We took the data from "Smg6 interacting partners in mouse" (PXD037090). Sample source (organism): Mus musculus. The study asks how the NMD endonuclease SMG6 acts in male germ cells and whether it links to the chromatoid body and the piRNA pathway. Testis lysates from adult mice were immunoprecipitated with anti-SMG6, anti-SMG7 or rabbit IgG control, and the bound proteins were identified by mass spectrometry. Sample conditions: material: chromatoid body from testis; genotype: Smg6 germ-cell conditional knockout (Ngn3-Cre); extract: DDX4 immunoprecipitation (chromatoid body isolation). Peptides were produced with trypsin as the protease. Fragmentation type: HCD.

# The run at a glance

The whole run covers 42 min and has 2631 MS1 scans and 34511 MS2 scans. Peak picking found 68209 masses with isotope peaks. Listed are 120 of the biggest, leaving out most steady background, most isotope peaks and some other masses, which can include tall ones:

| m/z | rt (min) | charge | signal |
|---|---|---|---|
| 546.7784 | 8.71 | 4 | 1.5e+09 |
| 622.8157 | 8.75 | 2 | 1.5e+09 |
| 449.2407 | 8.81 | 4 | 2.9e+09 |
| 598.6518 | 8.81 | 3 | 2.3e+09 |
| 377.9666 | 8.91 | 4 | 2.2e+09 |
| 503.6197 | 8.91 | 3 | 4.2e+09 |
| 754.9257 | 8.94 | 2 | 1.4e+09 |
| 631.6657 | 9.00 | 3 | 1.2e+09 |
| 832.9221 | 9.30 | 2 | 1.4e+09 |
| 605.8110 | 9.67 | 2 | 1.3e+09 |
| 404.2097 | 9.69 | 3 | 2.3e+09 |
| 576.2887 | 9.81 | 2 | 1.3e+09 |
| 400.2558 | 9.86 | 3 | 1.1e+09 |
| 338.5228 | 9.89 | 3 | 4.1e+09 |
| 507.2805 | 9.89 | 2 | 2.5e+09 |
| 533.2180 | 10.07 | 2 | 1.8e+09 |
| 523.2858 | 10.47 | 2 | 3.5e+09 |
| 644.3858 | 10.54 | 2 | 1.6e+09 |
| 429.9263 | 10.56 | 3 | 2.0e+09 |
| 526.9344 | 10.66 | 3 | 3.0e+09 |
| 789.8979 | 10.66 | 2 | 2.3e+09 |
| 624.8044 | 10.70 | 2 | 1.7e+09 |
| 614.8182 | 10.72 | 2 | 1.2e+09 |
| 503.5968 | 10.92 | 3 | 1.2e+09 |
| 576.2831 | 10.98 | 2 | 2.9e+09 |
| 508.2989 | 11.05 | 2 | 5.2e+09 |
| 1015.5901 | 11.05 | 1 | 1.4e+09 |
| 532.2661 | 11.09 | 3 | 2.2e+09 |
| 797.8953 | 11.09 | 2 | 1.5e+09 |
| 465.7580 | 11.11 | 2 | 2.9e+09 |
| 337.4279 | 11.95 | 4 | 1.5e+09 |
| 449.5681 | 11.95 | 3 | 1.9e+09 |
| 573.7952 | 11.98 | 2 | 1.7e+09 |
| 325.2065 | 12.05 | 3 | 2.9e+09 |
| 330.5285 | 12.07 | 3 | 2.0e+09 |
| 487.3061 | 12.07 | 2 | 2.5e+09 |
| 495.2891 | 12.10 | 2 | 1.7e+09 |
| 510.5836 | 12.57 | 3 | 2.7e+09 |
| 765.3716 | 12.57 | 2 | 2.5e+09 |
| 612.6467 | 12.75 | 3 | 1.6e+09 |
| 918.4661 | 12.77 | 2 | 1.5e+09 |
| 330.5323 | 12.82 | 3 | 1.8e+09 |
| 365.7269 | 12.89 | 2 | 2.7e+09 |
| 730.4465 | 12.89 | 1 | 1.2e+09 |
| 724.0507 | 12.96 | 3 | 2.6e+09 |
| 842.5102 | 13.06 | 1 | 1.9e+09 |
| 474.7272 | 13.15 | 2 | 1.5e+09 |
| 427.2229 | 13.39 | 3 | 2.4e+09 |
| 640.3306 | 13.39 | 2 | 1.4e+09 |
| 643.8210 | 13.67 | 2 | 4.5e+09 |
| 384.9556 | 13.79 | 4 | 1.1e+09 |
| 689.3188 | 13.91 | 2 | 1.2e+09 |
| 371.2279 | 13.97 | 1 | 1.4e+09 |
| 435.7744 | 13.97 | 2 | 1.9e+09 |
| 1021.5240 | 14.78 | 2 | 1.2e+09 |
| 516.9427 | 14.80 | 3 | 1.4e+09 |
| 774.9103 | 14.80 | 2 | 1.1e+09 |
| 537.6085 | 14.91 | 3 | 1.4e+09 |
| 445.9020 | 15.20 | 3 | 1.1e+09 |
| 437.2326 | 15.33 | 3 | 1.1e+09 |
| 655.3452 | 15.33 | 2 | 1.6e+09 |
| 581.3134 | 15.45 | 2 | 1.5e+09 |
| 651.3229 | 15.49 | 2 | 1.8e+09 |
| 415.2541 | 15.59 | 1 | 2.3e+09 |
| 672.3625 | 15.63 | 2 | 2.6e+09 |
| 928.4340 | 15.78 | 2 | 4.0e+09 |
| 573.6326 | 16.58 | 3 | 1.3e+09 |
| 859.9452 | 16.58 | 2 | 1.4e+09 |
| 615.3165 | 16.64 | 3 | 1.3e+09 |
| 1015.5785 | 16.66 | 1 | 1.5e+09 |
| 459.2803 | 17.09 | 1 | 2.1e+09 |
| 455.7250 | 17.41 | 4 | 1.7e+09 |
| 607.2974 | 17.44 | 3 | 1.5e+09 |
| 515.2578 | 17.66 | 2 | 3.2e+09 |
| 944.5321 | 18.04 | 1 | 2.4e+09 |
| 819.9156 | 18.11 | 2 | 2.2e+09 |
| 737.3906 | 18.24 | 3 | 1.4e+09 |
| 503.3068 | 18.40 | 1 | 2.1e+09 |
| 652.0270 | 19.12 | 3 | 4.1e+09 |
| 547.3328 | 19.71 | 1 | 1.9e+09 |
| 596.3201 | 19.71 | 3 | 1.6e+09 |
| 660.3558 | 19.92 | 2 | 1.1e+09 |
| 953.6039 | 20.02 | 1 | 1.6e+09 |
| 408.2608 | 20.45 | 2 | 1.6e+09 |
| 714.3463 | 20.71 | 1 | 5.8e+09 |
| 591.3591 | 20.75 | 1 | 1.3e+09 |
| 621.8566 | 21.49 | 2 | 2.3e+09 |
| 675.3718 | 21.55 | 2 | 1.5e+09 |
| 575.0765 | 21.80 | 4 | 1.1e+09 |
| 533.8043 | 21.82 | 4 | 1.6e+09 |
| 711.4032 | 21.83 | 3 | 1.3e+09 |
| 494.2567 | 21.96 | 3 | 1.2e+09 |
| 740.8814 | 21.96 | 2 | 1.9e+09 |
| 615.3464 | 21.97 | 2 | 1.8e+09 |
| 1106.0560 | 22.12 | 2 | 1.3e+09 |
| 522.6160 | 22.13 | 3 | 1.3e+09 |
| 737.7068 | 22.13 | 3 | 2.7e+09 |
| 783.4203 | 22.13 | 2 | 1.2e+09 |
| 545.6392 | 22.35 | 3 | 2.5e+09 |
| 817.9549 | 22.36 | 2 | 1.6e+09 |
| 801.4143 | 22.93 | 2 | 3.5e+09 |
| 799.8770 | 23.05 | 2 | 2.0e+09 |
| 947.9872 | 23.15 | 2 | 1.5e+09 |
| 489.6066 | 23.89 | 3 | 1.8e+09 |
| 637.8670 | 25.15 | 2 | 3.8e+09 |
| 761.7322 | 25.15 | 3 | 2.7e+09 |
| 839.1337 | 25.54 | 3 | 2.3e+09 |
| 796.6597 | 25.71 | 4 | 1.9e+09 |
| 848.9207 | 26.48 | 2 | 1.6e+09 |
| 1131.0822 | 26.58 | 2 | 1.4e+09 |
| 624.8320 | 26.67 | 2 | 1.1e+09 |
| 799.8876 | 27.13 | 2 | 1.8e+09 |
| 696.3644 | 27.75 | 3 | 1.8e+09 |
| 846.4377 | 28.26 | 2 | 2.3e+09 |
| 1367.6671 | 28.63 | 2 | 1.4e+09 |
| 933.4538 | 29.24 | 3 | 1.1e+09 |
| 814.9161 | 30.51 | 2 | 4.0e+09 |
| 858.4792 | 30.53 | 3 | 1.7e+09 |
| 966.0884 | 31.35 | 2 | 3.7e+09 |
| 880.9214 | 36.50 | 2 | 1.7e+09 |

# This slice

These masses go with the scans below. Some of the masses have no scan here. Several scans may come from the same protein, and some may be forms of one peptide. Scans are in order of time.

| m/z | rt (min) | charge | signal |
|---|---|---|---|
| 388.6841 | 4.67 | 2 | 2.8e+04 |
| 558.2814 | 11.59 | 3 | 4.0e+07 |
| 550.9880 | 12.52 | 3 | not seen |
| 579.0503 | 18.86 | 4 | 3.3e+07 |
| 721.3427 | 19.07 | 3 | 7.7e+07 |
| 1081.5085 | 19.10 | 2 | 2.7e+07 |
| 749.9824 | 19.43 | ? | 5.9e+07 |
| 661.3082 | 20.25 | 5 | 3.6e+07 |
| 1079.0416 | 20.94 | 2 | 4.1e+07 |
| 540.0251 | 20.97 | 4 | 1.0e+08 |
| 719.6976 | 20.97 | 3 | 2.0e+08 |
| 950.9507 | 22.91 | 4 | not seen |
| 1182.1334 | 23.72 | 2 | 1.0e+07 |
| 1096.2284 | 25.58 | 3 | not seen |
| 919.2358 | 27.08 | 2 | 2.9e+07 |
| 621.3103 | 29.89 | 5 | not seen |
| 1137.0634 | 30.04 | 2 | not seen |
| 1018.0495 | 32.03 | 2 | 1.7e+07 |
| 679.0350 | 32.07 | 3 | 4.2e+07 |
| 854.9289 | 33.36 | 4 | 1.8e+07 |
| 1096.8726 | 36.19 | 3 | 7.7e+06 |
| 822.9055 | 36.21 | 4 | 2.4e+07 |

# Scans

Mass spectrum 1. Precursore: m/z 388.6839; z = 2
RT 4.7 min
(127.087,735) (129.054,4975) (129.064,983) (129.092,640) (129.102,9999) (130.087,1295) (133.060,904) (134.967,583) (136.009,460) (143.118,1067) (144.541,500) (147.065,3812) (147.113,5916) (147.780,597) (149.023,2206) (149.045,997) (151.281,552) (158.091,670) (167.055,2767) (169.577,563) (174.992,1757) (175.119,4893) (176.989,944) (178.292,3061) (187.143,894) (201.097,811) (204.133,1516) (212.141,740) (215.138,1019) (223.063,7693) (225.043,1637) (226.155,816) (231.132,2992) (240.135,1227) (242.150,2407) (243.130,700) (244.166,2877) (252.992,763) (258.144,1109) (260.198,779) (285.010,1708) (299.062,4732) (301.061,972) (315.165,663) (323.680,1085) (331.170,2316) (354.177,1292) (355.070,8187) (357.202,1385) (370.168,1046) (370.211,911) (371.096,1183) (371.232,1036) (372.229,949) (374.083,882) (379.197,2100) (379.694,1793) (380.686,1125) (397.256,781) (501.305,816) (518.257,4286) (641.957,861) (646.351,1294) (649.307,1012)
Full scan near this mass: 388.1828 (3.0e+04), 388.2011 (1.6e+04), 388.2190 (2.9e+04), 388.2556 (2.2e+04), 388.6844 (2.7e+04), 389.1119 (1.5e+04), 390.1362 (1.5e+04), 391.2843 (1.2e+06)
Hits: unidentified

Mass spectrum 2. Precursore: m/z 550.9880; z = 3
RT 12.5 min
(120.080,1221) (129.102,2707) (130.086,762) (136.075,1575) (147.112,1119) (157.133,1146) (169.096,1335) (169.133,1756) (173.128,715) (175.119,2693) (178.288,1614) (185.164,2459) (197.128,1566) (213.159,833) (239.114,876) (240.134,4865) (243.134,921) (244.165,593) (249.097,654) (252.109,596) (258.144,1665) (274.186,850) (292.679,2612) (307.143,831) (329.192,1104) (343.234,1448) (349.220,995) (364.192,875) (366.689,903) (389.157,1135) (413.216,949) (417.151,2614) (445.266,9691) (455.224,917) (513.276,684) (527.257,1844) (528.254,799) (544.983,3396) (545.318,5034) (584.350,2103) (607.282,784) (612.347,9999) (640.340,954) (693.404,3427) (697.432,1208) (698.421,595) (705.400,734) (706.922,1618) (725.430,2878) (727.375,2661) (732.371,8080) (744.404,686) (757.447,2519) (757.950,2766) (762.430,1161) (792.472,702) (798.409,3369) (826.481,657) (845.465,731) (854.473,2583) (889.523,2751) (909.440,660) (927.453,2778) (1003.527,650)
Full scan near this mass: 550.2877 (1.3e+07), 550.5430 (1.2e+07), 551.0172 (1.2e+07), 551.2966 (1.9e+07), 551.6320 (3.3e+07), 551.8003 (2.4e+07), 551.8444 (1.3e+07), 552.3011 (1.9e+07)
Hits:
1. KEMRVLHVLEQIR	55%
2. APPSVPRRPPPAVPGR	5%
The evidence is split between these peptides.
Annotated peaks, taking the likeliest candidate: 175.119: y1+, 240.134: b2-H2O+, 258.144: b2+, 528.254: b4-NH3+, 544.983: precursor-H2O+++, 545.318: precursor-NH3+++, 757.447: b6+
Looks chimeric with: AIRDGVIEASINHEK [z=3] - 147.112: y1+, 413.216: y3+, 513.276: b5+, 527.257: y4+, 612.347: b6+, 640.340: y5+, 725.430: b7+, 727.375: y6+, 798.409: y7+, 854.473: b8+, 927.453: y8+

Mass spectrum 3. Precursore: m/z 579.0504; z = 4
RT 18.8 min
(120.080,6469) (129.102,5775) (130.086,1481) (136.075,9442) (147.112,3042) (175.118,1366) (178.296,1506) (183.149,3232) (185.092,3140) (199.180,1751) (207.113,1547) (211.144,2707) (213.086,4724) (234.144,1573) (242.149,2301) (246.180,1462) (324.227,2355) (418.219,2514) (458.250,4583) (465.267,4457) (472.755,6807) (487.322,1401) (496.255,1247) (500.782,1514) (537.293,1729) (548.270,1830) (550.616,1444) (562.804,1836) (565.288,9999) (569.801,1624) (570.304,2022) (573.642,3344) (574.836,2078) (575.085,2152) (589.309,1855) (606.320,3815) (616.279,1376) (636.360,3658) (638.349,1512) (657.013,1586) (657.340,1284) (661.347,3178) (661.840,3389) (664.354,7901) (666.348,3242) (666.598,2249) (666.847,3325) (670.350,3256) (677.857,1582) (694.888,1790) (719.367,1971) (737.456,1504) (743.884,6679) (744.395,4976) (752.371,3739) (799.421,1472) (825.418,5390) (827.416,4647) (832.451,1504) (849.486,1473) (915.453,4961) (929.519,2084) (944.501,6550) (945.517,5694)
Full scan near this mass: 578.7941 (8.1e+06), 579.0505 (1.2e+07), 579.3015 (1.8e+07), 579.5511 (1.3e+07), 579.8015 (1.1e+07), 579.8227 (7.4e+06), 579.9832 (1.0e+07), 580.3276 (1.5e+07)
Hits:
1. RGFGFVYFQSHDAADKAAVVK	99%
Annotated peaks: 120.080: F immonium, 129.102: y1-H2O+, 130.086: y1-NH3+, 136.075: Y immonium, 147.112: y1+, 242.149: internal AAV, 246.180: y2+, 418.219: b4+, 487.322: y5+, 496.255: y14+++, 537.293: a5+, 550.616: y15+++, 562.804: y11++, 565.288: b5+, 606.320: y12++, 636.360: a6+, 661.347: y13-H2O++, 661.840: y13-NH3++, 664.354: b6+, 670.350: y13++, 743.884: y14++, 799.421: a7+, 825.418: y15++, 827.416: b7+

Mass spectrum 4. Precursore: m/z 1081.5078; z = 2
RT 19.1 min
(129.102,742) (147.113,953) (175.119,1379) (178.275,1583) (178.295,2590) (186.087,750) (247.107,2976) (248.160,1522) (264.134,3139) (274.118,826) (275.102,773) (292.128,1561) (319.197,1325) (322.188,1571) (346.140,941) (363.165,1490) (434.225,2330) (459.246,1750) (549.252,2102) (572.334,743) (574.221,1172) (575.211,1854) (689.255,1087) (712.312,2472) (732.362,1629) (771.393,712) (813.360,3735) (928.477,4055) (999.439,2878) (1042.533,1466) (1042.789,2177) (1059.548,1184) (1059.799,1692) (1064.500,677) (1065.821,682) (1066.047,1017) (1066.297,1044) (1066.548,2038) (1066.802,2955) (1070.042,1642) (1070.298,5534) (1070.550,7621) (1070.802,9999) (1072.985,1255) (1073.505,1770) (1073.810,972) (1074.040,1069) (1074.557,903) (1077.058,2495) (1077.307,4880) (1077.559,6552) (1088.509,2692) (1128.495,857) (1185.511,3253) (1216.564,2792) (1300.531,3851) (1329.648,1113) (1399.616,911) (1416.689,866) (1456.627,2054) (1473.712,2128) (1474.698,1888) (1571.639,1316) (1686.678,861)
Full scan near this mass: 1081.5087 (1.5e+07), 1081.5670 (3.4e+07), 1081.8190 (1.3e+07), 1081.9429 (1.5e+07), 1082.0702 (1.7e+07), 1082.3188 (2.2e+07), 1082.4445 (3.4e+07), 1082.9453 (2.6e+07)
Hits:
1. LSESSGQGSIQC[+57.0215]PVC[+57.0215]LHFR	99%
Annotated peaks: 175.119: y1+, 322.188: y2+, 459.246: y3+, 572.334: y4+, 732.362: y5+, 928.477: y7+, 1072.985: precursor-NH3++, 1088.509: y8+, 1216.564: y9+, 1329.648: y10+, 1416.689: y11+, 1473.712: y12+
Looks chimeric with: QYANDNGVDGEWTYDDATK [z=2] - 147.113: y1+, 248.160: y2+, 292.128: b2+, 319.197: y3+, 363.165: b3+, 434.225: y4+, 549.252: y5+, 712.312: y6+, 813.360: y7+, 999.439: y8+, 1185.511: y10+, 1300.531: y11+, 1456.627: y13+

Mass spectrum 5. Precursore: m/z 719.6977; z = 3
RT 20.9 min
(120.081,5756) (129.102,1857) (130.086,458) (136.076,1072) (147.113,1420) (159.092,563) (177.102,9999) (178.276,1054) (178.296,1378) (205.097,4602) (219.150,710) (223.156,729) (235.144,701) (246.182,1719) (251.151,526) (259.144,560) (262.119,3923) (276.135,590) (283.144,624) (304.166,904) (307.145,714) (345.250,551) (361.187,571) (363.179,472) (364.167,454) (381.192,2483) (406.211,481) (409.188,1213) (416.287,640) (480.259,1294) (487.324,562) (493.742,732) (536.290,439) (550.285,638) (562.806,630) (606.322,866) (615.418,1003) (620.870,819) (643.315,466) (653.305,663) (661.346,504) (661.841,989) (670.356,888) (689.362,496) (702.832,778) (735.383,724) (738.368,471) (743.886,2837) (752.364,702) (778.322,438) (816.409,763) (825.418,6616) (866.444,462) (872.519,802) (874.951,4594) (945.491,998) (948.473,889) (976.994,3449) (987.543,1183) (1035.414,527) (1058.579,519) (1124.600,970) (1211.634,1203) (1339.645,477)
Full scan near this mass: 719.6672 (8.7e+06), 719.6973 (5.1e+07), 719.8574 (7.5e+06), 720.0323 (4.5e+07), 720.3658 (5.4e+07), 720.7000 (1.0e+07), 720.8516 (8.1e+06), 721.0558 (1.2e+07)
Against scan 3, the neutral mass is about 156.10 Da lighter. Recurring here: scan 3's y1+, y2+, y5+, y11++, y12++, y13++, y14++ and y15++. Moved by the same mass: that scan's b4+ to 262.119 (b3+ here), b5+ to 409.188 (b4+ here).
Hits:
1. GFGFVYFQSHDAADKAAVVK	99%
Annotated peaks: 120.081: F immonium, 129.102: y1-H2O+, 130.086: y1-NH3+, 136.076: Y immonium, 147.113: y1+, 177.102: a2+, 205.097: b2+, 246.182: y2+, 262.119: b3+, 276.135: internal FQ, 304.166: internal GFV, 345.250: y3+, 381.192: a4+, 409.188: b4+, 416.287: y4+, 487.324: y5+, 562.806: y11++, 606.322: y12++, 615.418: y6+, 653.305: b6-H2O+, 661.346: y13-H2O++, 661.841: y13-NH3++, 670.356: y13++, 743.886: y14++, 816.409: y15-H2O++, 825.418: y15++, 866.444: y16-NH3++, 872.519: y9+, 874.951: y16++, 976.994: y18++, 987.543: y10+, 1124.600: y11+, 1211.634: y12+

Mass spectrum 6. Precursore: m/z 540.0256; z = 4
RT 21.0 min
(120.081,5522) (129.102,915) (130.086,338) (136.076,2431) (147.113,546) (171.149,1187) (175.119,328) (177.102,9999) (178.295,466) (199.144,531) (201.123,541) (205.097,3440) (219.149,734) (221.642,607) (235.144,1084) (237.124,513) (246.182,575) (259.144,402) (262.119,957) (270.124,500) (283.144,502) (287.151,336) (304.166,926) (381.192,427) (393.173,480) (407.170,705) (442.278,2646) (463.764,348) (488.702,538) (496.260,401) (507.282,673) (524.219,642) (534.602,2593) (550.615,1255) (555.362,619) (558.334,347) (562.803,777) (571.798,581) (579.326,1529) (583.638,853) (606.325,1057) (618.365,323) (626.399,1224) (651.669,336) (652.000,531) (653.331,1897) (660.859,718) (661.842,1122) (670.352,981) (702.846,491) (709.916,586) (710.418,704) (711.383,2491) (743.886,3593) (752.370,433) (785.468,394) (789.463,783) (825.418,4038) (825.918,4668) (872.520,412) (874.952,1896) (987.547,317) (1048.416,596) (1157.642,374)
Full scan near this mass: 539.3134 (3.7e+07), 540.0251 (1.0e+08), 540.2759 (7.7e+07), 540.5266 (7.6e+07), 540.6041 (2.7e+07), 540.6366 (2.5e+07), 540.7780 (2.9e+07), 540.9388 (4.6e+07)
The same neutral mass as scan 5, in a different charge state and at about the same time. Shared peaks include scan 5's y9+, y10+, y11++, y12++, y13++, y14++, y15++ and y16++.
Hits:
1. GFGFVYFQSHDAADKAAVVK	99%
Annotated peaks: 120.081: F immonium, 129.102: y1-H2O+, 130.086: y1-NH3+, 136.076: Y immonium, 147.113: y1+, 171.149: internal VV-CO, 177.102: a2+, 199.144: internal VV, 205.097: b2+, 246.182: y2+, 262.119: b3+, 304.166: internal GFV, 496.260: y14+++, 550.615: y15+++, 562.803: y11++, 583.638: y16+++, 606.325: y12++, 651.669: y18+++, 652.000: y18+++ isotope, 661.842: y13-NH3++, 670.352: y13++, 743.886: y14++, 825.418: y15++, 825.918: y15++ isotope, 872.520: y9+, 874.952: y16++, 987.547: y10+

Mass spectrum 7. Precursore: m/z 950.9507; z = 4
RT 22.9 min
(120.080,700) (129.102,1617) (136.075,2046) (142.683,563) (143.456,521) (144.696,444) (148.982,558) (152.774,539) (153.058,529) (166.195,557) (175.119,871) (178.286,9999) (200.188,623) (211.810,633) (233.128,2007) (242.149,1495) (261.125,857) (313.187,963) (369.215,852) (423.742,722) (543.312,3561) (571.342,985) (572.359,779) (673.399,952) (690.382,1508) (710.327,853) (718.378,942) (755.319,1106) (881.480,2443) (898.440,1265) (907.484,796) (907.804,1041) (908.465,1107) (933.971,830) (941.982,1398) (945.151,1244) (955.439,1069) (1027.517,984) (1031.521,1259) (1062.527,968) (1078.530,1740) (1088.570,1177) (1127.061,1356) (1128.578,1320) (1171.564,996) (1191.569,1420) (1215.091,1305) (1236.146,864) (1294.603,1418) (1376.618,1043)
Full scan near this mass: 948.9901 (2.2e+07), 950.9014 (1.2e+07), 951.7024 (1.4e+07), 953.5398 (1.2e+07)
Hits:
1. SRC[+57.0215]FGFVTYSNVEEADAAMAASPHAVDGNTVELKR picked at isotope +1	55%
Annotated peaks: 120.080: F immonium, 136.075: Y immonium, 175.119: y1+, 718.378: y13++, 755.319: b6+, 933.971: y18++, 955.439: b8+, 1062.527: y21++, 1127.061: y22++, 1191.569: y23++, 1376.618: b26-NH3++

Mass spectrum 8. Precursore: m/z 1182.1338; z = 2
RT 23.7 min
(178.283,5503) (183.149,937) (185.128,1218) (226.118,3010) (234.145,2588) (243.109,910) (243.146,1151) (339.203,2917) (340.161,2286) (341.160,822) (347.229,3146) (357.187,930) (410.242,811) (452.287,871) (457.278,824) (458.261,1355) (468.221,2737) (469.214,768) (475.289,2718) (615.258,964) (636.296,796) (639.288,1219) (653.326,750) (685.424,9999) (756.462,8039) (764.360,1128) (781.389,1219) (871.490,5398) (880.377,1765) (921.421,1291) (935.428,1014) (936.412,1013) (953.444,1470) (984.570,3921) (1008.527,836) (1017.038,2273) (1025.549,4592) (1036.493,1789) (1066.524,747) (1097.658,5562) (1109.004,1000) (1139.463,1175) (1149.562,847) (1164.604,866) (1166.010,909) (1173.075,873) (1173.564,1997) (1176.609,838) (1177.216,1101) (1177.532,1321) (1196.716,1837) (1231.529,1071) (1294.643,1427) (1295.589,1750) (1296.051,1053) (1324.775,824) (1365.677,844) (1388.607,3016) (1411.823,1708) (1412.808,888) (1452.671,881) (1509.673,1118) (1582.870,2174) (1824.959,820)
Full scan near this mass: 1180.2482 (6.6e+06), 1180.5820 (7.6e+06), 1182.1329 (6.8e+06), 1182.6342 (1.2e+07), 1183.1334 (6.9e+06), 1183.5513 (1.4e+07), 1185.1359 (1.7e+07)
Hits:
1. LAEPQNQGNSQVLLDAPIQLSK	99%
Annotated peaks: 185.128: b2+, 226.118: internal PQ, 234.145: y2+, 243.109: internal QN, 339.203: internal PIQ, 340.161: internal PQN, 347.229: y3+, 410.242: internal APIQ, 452.287: internal PIQL, 457.278: y4-H2O+, 458.261: y4-NH3+, 468.221: internal PQNQ, 475.289: y4+, 636.296: b6-NH3+, 639.288: internal PQNQGN, 653.326: b6+, 685.424: y6+, 756.462: y7+, 764.360: b7-NH3+, 781.389: b7+, 871.490: y8+, 935.428: b9-NH3+, 984.570: y9+, 1017.038: y19-NH3++, 1025.549: y19++, 1097.658: y10+, 1196.716: y11+, 1324.775: y12+, 1411.823: y13+, 1582.870: y15+

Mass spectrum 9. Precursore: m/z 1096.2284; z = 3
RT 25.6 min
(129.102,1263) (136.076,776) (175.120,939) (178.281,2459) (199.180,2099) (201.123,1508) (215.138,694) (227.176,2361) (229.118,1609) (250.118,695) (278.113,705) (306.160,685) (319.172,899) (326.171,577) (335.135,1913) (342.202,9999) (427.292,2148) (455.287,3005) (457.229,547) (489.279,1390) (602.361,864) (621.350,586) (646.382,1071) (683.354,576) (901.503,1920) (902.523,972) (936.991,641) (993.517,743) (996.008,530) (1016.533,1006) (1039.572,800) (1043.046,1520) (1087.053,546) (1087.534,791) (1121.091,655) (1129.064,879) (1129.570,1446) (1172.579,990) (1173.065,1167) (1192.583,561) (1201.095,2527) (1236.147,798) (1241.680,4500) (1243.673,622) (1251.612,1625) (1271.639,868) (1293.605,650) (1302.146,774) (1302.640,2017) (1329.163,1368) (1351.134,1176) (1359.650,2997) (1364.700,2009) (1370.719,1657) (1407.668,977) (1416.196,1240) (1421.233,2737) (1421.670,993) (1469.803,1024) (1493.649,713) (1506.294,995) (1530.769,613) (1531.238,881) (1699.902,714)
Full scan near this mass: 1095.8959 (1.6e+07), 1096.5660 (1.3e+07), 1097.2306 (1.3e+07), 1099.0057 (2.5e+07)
Hits:
1. IIDIIDTTGSGDVNTATEVEPKDGEIIGLSGR picked at isotope +1	90%
Annotated peaks: 175.120: y1+, 199.180: a2+, 201.123: internal LS, 227.176: b2+, 229.118: internal ID, 319.172: y3+, 326.171: internal VEP, 342.202: b3+, 427.292: a4+, 455.287: b4+, 457.229: internal DIID, 489.279: y5+, 602.361: y6+, 621.350: y12++, 901.503: y9+, 993.517: y19++, 1016.533: y10+, 1043.046: y20++, 1129.064: y22++, 1129.570: y22++ isotope, 1172.579: y23++, 1192.583: y24-NH3++, 1201.095: y24++, 1241.680: y12+, 1251.612: y25++, 1293.605: y26-NH3++, 1302.146: y26++, 1302.640: y26++ isotope, 1351.134: y27-NH3++, 1359.650: y27++, 1370.719: y13+, 1407.668: y28-NH3++, 1416.196: y28++, 1469.803: y14+, 1699.902: y16+

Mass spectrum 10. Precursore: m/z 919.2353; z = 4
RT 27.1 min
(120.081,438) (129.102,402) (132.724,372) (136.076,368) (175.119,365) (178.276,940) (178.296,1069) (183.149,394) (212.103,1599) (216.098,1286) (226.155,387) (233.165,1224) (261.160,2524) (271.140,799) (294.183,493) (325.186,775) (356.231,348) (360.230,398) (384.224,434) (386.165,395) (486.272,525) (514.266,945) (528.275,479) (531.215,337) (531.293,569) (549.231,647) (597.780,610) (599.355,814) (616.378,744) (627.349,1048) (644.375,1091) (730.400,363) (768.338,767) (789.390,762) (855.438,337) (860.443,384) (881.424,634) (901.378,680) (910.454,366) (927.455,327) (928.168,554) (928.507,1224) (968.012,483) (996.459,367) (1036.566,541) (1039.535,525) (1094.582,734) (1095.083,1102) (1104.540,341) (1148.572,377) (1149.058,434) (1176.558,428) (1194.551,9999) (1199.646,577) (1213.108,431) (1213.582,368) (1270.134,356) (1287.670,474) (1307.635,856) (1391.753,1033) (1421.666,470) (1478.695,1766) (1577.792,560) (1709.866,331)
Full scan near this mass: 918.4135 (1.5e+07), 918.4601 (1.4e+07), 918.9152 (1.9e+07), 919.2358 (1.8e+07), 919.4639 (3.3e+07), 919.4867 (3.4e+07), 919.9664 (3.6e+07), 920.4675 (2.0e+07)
Hits: none found
A peptide near this m/z would explain some peaks: LFVGNLPTDITEEDFK [z=2] - 261.160: b2+, 294.183: y2+, 360.230: b3+, 531.293: b5+, 644.375: b6+, 768.338: y6+, 881.424: y7+, 1194.551: y10+, 1307.635: y11+, 1478.695: y13+

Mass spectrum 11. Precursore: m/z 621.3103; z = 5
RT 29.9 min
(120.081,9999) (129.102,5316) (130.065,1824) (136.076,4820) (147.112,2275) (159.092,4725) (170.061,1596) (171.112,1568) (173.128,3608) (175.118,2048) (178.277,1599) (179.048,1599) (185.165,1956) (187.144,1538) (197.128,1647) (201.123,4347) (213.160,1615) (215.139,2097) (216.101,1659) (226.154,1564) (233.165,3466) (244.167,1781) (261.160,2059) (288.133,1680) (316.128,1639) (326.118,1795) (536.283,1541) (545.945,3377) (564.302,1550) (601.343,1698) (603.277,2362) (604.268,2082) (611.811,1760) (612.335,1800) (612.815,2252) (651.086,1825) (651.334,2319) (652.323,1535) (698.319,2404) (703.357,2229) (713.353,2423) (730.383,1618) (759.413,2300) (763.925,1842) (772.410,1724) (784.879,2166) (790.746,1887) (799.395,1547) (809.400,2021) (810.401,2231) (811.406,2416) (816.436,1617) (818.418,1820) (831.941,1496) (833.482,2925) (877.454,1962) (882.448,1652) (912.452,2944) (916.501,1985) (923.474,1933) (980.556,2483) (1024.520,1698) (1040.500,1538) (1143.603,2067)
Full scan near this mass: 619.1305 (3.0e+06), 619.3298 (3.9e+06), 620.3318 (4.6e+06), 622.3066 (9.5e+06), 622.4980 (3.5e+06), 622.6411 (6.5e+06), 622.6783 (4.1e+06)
Hits:
1. WEWPGAPKPLEKC[+57.0215]DLEAAFFEGHFLK	60%
Annotated peaks: 120.081: F immonium, 129.102: y1-H2O+, 147.112: y1+, 159.092: W immonium, 288.133: a2+, 316.128: b2+, 601.343: y5+, 713.353: y6-NH3+, 730.383: y6+, 877.454: y7+, 1024.520: y8+

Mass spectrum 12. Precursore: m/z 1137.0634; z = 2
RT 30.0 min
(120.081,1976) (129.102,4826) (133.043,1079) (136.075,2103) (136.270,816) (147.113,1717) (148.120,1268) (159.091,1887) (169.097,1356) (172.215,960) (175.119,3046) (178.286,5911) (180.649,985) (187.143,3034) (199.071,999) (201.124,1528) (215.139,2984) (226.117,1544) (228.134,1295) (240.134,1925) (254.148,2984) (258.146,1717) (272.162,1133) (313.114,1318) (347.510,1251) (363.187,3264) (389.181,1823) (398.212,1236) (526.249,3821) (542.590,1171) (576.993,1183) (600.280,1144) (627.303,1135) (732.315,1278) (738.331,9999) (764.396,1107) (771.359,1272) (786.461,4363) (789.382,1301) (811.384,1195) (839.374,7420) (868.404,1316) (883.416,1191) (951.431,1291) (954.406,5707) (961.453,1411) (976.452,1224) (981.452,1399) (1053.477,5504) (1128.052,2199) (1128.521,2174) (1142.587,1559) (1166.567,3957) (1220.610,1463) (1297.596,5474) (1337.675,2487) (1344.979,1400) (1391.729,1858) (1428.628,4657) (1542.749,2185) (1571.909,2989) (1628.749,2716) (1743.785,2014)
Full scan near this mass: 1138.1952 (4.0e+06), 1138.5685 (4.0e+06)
Hits: no reliable match

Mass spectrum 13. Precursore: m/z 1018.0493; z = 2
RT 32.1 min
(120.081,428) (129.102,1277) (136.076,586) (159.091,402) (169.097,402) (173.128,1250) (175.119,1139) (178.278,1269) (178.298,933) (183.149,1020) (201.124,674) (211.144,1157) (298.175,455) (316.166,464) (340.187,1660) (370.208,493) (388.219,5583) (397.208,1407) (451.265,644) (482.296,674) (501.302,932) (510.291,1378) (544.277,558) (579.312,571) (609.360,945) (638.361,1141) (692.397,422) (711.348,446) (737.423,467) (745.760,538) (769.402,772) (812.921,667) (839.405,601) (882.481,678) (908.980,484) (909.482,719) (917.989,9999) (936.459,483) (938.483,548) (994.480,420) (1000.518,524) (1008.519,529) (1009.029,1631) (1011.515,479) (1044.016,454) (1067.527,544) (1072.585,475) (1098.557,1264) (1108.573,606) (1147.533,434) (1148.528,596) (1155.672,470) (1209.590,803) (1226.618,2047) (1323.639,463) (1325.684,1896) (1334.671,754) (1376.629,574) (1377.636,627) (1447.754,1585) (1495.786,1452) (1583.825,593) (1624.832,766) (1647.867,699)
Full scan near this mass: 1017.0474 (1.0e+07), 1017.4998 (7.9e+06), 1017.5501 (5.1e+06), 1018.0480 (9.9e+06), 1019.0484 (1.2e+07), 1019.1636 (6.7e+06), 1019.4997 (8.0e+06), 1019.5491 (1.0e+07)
Hits:
1. SIPLEGLVQSELMHLPSGK	99%
Annotated peaks: 129.102: y1-H2O+, 173.128: a2+, 183.149: internal IP-CO, 201.124: b2+, 211.144: internal IP, 298.175: b3+, 340.187: internal PLE, 370.208: y4-H2O+, 388.219: y4+, 397.208: internal PLEG, 501.302: y5+, 510.291: internal PLEGL, 579.312: b6-H2O+, 609.360: internal PLEGLV, 638.361: y6+, 692.397: b7-H2O+, 769.402: y7+, 812.921: y15++, 882.481: y8+, 908.980: y17-H2O++, 909.482: y17-NH3++, 917.989: y17++, 1098.557: y10+, 1209.590: y11-NH3+, 1226.618: y11+, 1325.684: y12+, 1495.786: y14+, 1624.832: y15+, 1647.867: b15+

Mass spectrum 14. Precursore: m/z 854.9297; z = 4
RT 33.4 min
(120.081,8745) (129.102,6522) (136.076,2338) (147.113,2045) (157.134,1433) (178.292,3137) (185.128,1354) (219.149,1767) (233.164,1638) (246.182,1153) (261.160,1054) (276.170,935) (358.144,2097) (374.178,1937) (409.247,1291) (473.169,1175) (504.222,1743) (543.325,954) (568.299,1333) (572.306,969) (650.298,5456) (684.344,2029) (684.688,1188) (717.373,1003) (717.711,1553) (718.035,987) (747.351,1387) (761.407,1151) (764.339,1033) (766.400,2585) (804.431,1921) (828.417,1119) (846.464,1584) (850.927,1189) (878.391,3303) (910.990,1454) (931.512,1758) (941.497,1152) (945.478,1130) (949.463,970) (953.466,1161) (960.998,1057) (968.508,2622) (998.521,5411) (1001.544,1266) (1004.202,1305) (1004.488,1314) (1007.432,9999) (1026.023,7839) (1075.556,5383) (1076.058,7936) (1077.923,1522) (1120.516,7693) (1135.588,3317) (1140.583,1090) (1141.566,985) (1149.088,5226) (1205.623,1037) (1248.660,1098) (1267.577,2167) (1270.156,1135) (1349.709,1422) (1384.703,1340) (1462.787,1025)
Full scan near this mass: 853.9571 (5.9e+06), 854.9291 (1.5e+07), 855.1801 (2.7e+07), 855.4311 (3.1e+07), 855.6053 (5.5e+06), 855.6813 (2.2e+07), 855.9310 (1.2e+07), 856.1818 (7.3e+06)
Hits:
1. KFMQDPMEIFVDDETKLTLHGLQQYYVK	99%
Annotated peaks: 120.081: F immonium, 129.102: y1-H2O+, 136.076: Y immonium, 147.113: y1+, 233.164: internal IF-CO, 246.182: y2+, 261.160: internal IF, 276.170: b2+, 358.144: internal PME, 374.178: b6++, 409.247: y3+, 473.169: internal DPME, 504.222: b8++, 568.299: y9++, 572.306: y4+, 650.298: b5+, 684.344: y17+++, 717.373: y18+++, 717.711: y18+++ isotope, 747.351: b6+, 766.400: y19+++, 828.417: y6+, 846.464: y14++, 878.391: b7+, 910.990: y15++, 941.497: y7+, 968.508: y16++, 998.521: y8+, 1007.432: b8+, 1026.023: y17++, 1075.556: y18++, 1076.058: y18++ isotope, 1120.516: b9+, 1135.588: y9+, 1140.583: y19-NH3++, 1141.566: b19++, 1149.088: y19++, 1205.623: y20++, 1248.660: y10+, 1267.577: b10+, 1270.156: y21++, 1349.709: y11+, 1462.787: y12+

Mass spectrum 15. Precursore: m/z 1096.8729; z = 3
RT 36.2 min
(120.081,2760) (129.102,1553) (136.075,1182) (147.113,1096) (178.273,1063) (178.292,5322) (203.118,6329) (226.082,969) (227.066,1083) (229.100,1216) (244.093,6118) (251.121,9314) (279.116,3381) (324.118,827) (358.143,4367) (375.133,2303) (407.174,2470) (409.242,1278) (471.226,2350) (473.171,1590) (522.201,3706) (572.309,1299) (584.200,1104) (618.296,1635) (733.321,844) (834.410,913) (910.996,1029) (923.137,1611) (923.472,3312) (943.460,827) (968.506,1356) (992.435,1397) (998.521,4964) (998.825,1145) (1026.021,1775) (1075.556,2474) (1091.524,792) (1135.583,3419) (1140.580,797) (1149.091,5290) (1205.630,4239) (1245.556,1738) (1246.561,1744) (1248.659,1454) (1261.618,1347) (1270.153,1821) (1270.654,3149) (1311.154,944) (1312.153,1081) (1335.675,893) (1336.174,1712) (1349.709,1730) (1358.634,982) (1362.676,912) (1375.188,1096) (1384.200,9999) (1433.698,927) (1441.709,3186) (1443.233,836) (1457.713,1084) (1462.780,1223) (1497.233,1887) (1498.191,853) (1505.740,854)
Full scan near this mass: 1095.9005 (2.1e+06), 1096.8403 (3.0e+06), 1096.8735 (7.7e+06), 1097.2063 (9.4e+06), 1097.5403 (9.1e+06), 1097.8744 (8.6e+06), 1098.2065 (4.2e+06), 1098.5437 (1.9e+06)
Against scan 14, this peptide measures about 128.09 Da lighter. Shared peaks include that scan's y12+, y15++, y16++, y17++, y18++, y19++, y20++ and y21++. Moved by the same mass: scan 14's b5+ to 522.201 (b4+ here).
Hits:
1. FMQDPMEIFVDDETKLTLHGLQQYYVK	99%
Annotated peaks: 120.081: F immonium, 129.102: y1-H2O+, 136.075: Y immonium, 147.113: y1+, 229.100: internal PM, 244.093: internal QD, 251.121: a2+, 279.116: b2+, 358.143: internal PME, 375.133: internal MQD, 407.174: b3+, 409.242: y3+, 471.226: internal PMEI, 473.171: internal DPME, 522.201: b4+, 572.309: y4+, 618.296: internal PMEIF, 910.996: y15++, 968.506: y16++, 998.521: y8+, 1026.021: y17++, 1075.556: y18++, 1135.583: y9+, 1140.580: y19-NH3++, 1149.091: y19++, 1205.630: y20++, 1248.659: y10+, 1270.153: y21++, 1270.654: y21++ isotope, 1335.675: y22++, 1336.174: y22++ isotope, 1349.709: y11+, 1375.188: y23-H2O++, 1384.200: y23++, 1441.709: y24++, 1462.780: y12+, 1497.233: y25-NH3++, 1505.740: y25++

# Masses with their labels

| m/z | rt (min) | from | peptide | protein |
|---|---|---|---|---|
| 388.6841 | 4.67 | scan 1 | no label | - |
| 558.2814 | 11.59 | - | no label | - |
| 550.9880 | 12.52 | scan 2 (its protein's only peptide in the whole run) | KEMRVLHVLEQIR (uncertain) | Apc2, if the peptide is right (rests on one peptide) |
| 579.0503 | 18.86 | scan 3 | RGFGFVYFQSHDAADKAAVVK | Hnrnpa0 |
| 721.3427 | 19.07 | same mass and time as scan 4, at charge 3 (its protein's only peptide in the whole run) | LSESSGQGSIQC[+57.0215]PVC[+57.0215]LHFR | Lypd11 (rests on one peptide) |
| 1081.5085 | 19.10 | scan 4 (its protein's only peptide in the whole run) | LSESSGQGSIQC[+57.0215]PVC[+57.0215]LHFR | Lypd11 (rests on one peptide) |
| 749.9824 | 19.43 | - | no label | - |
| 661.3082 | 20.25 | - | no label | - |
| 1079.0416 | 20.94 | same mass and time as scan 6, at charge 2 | GFGFVYFQSHDAADKAAVVK | Hnrnpa0 |
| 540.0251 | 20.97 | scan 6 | GFGFVYFQSHDAADKAAVVK | Hnrnpa0 |
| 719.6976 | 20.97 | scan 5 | GFGFVYFQSHDAADKAAVVK | Hnrnpa0 |
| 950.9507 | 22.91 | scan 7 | SRC[+57.0215]FGFVTYSNVEEADAAMAASPHAVDGNTVELKR picked at isotope +1 (uncertain) | Hnrnpa0, if the peptide is right |
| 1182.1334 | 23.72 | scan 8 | LAEPQNQGNSQVLLDAPIQLSK | Abcf3 |
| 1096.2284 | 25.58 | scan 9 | IIDIIDTTGSGDVNTATEVEPKDGEIIGLSGR picked at isotope +1 | Tpp2 |
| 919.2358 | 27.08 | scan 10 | no label | - |
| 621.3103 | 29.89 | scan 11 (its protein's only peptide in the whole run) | WEWPGAPKPLEKC[+57.0215]DLEAAFFEGHFLK (uncertain) | Fhip2a, if the peptide is right (rests on one peptide) |
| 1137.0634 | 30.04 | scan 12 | no label | - |
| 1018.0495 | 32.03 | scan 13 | SIPLEGLVQSELMHLPSGK | Farsa |
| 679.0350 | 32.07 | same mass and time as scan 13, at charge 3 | SIPLEGLVQSELMHLPSGK | Farsa |
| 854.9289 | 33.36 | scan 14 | KFMQDPMEIFVDDETKLTLHGLQQYYVK | Ddx39b |
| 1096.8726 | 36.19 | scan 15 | FMQDPMEIFVDDETKLTLHGLQQYYVK | Ddx39b |
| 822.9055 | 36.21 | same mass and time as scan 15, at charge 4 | FMQDPMEIFVDDETKLTLHGLQQYYVK | Ddx39b |

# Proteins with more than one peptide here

- Scans 3, 5 and 6: 2 peptides of Heterogeneous nuclear ribonucleoprotein A0 (Hnrnpa0, Q9CX86). These scans cover residues 139-159 of its 305 residues. Scan 7 may belong here too.
- Scans 14 and 15: 2 peptides of Spliceosome RNA helicase Ddx39b (Ddx39b, Q9Z1N5). These scans cover residues 241-268 of its 428 residues.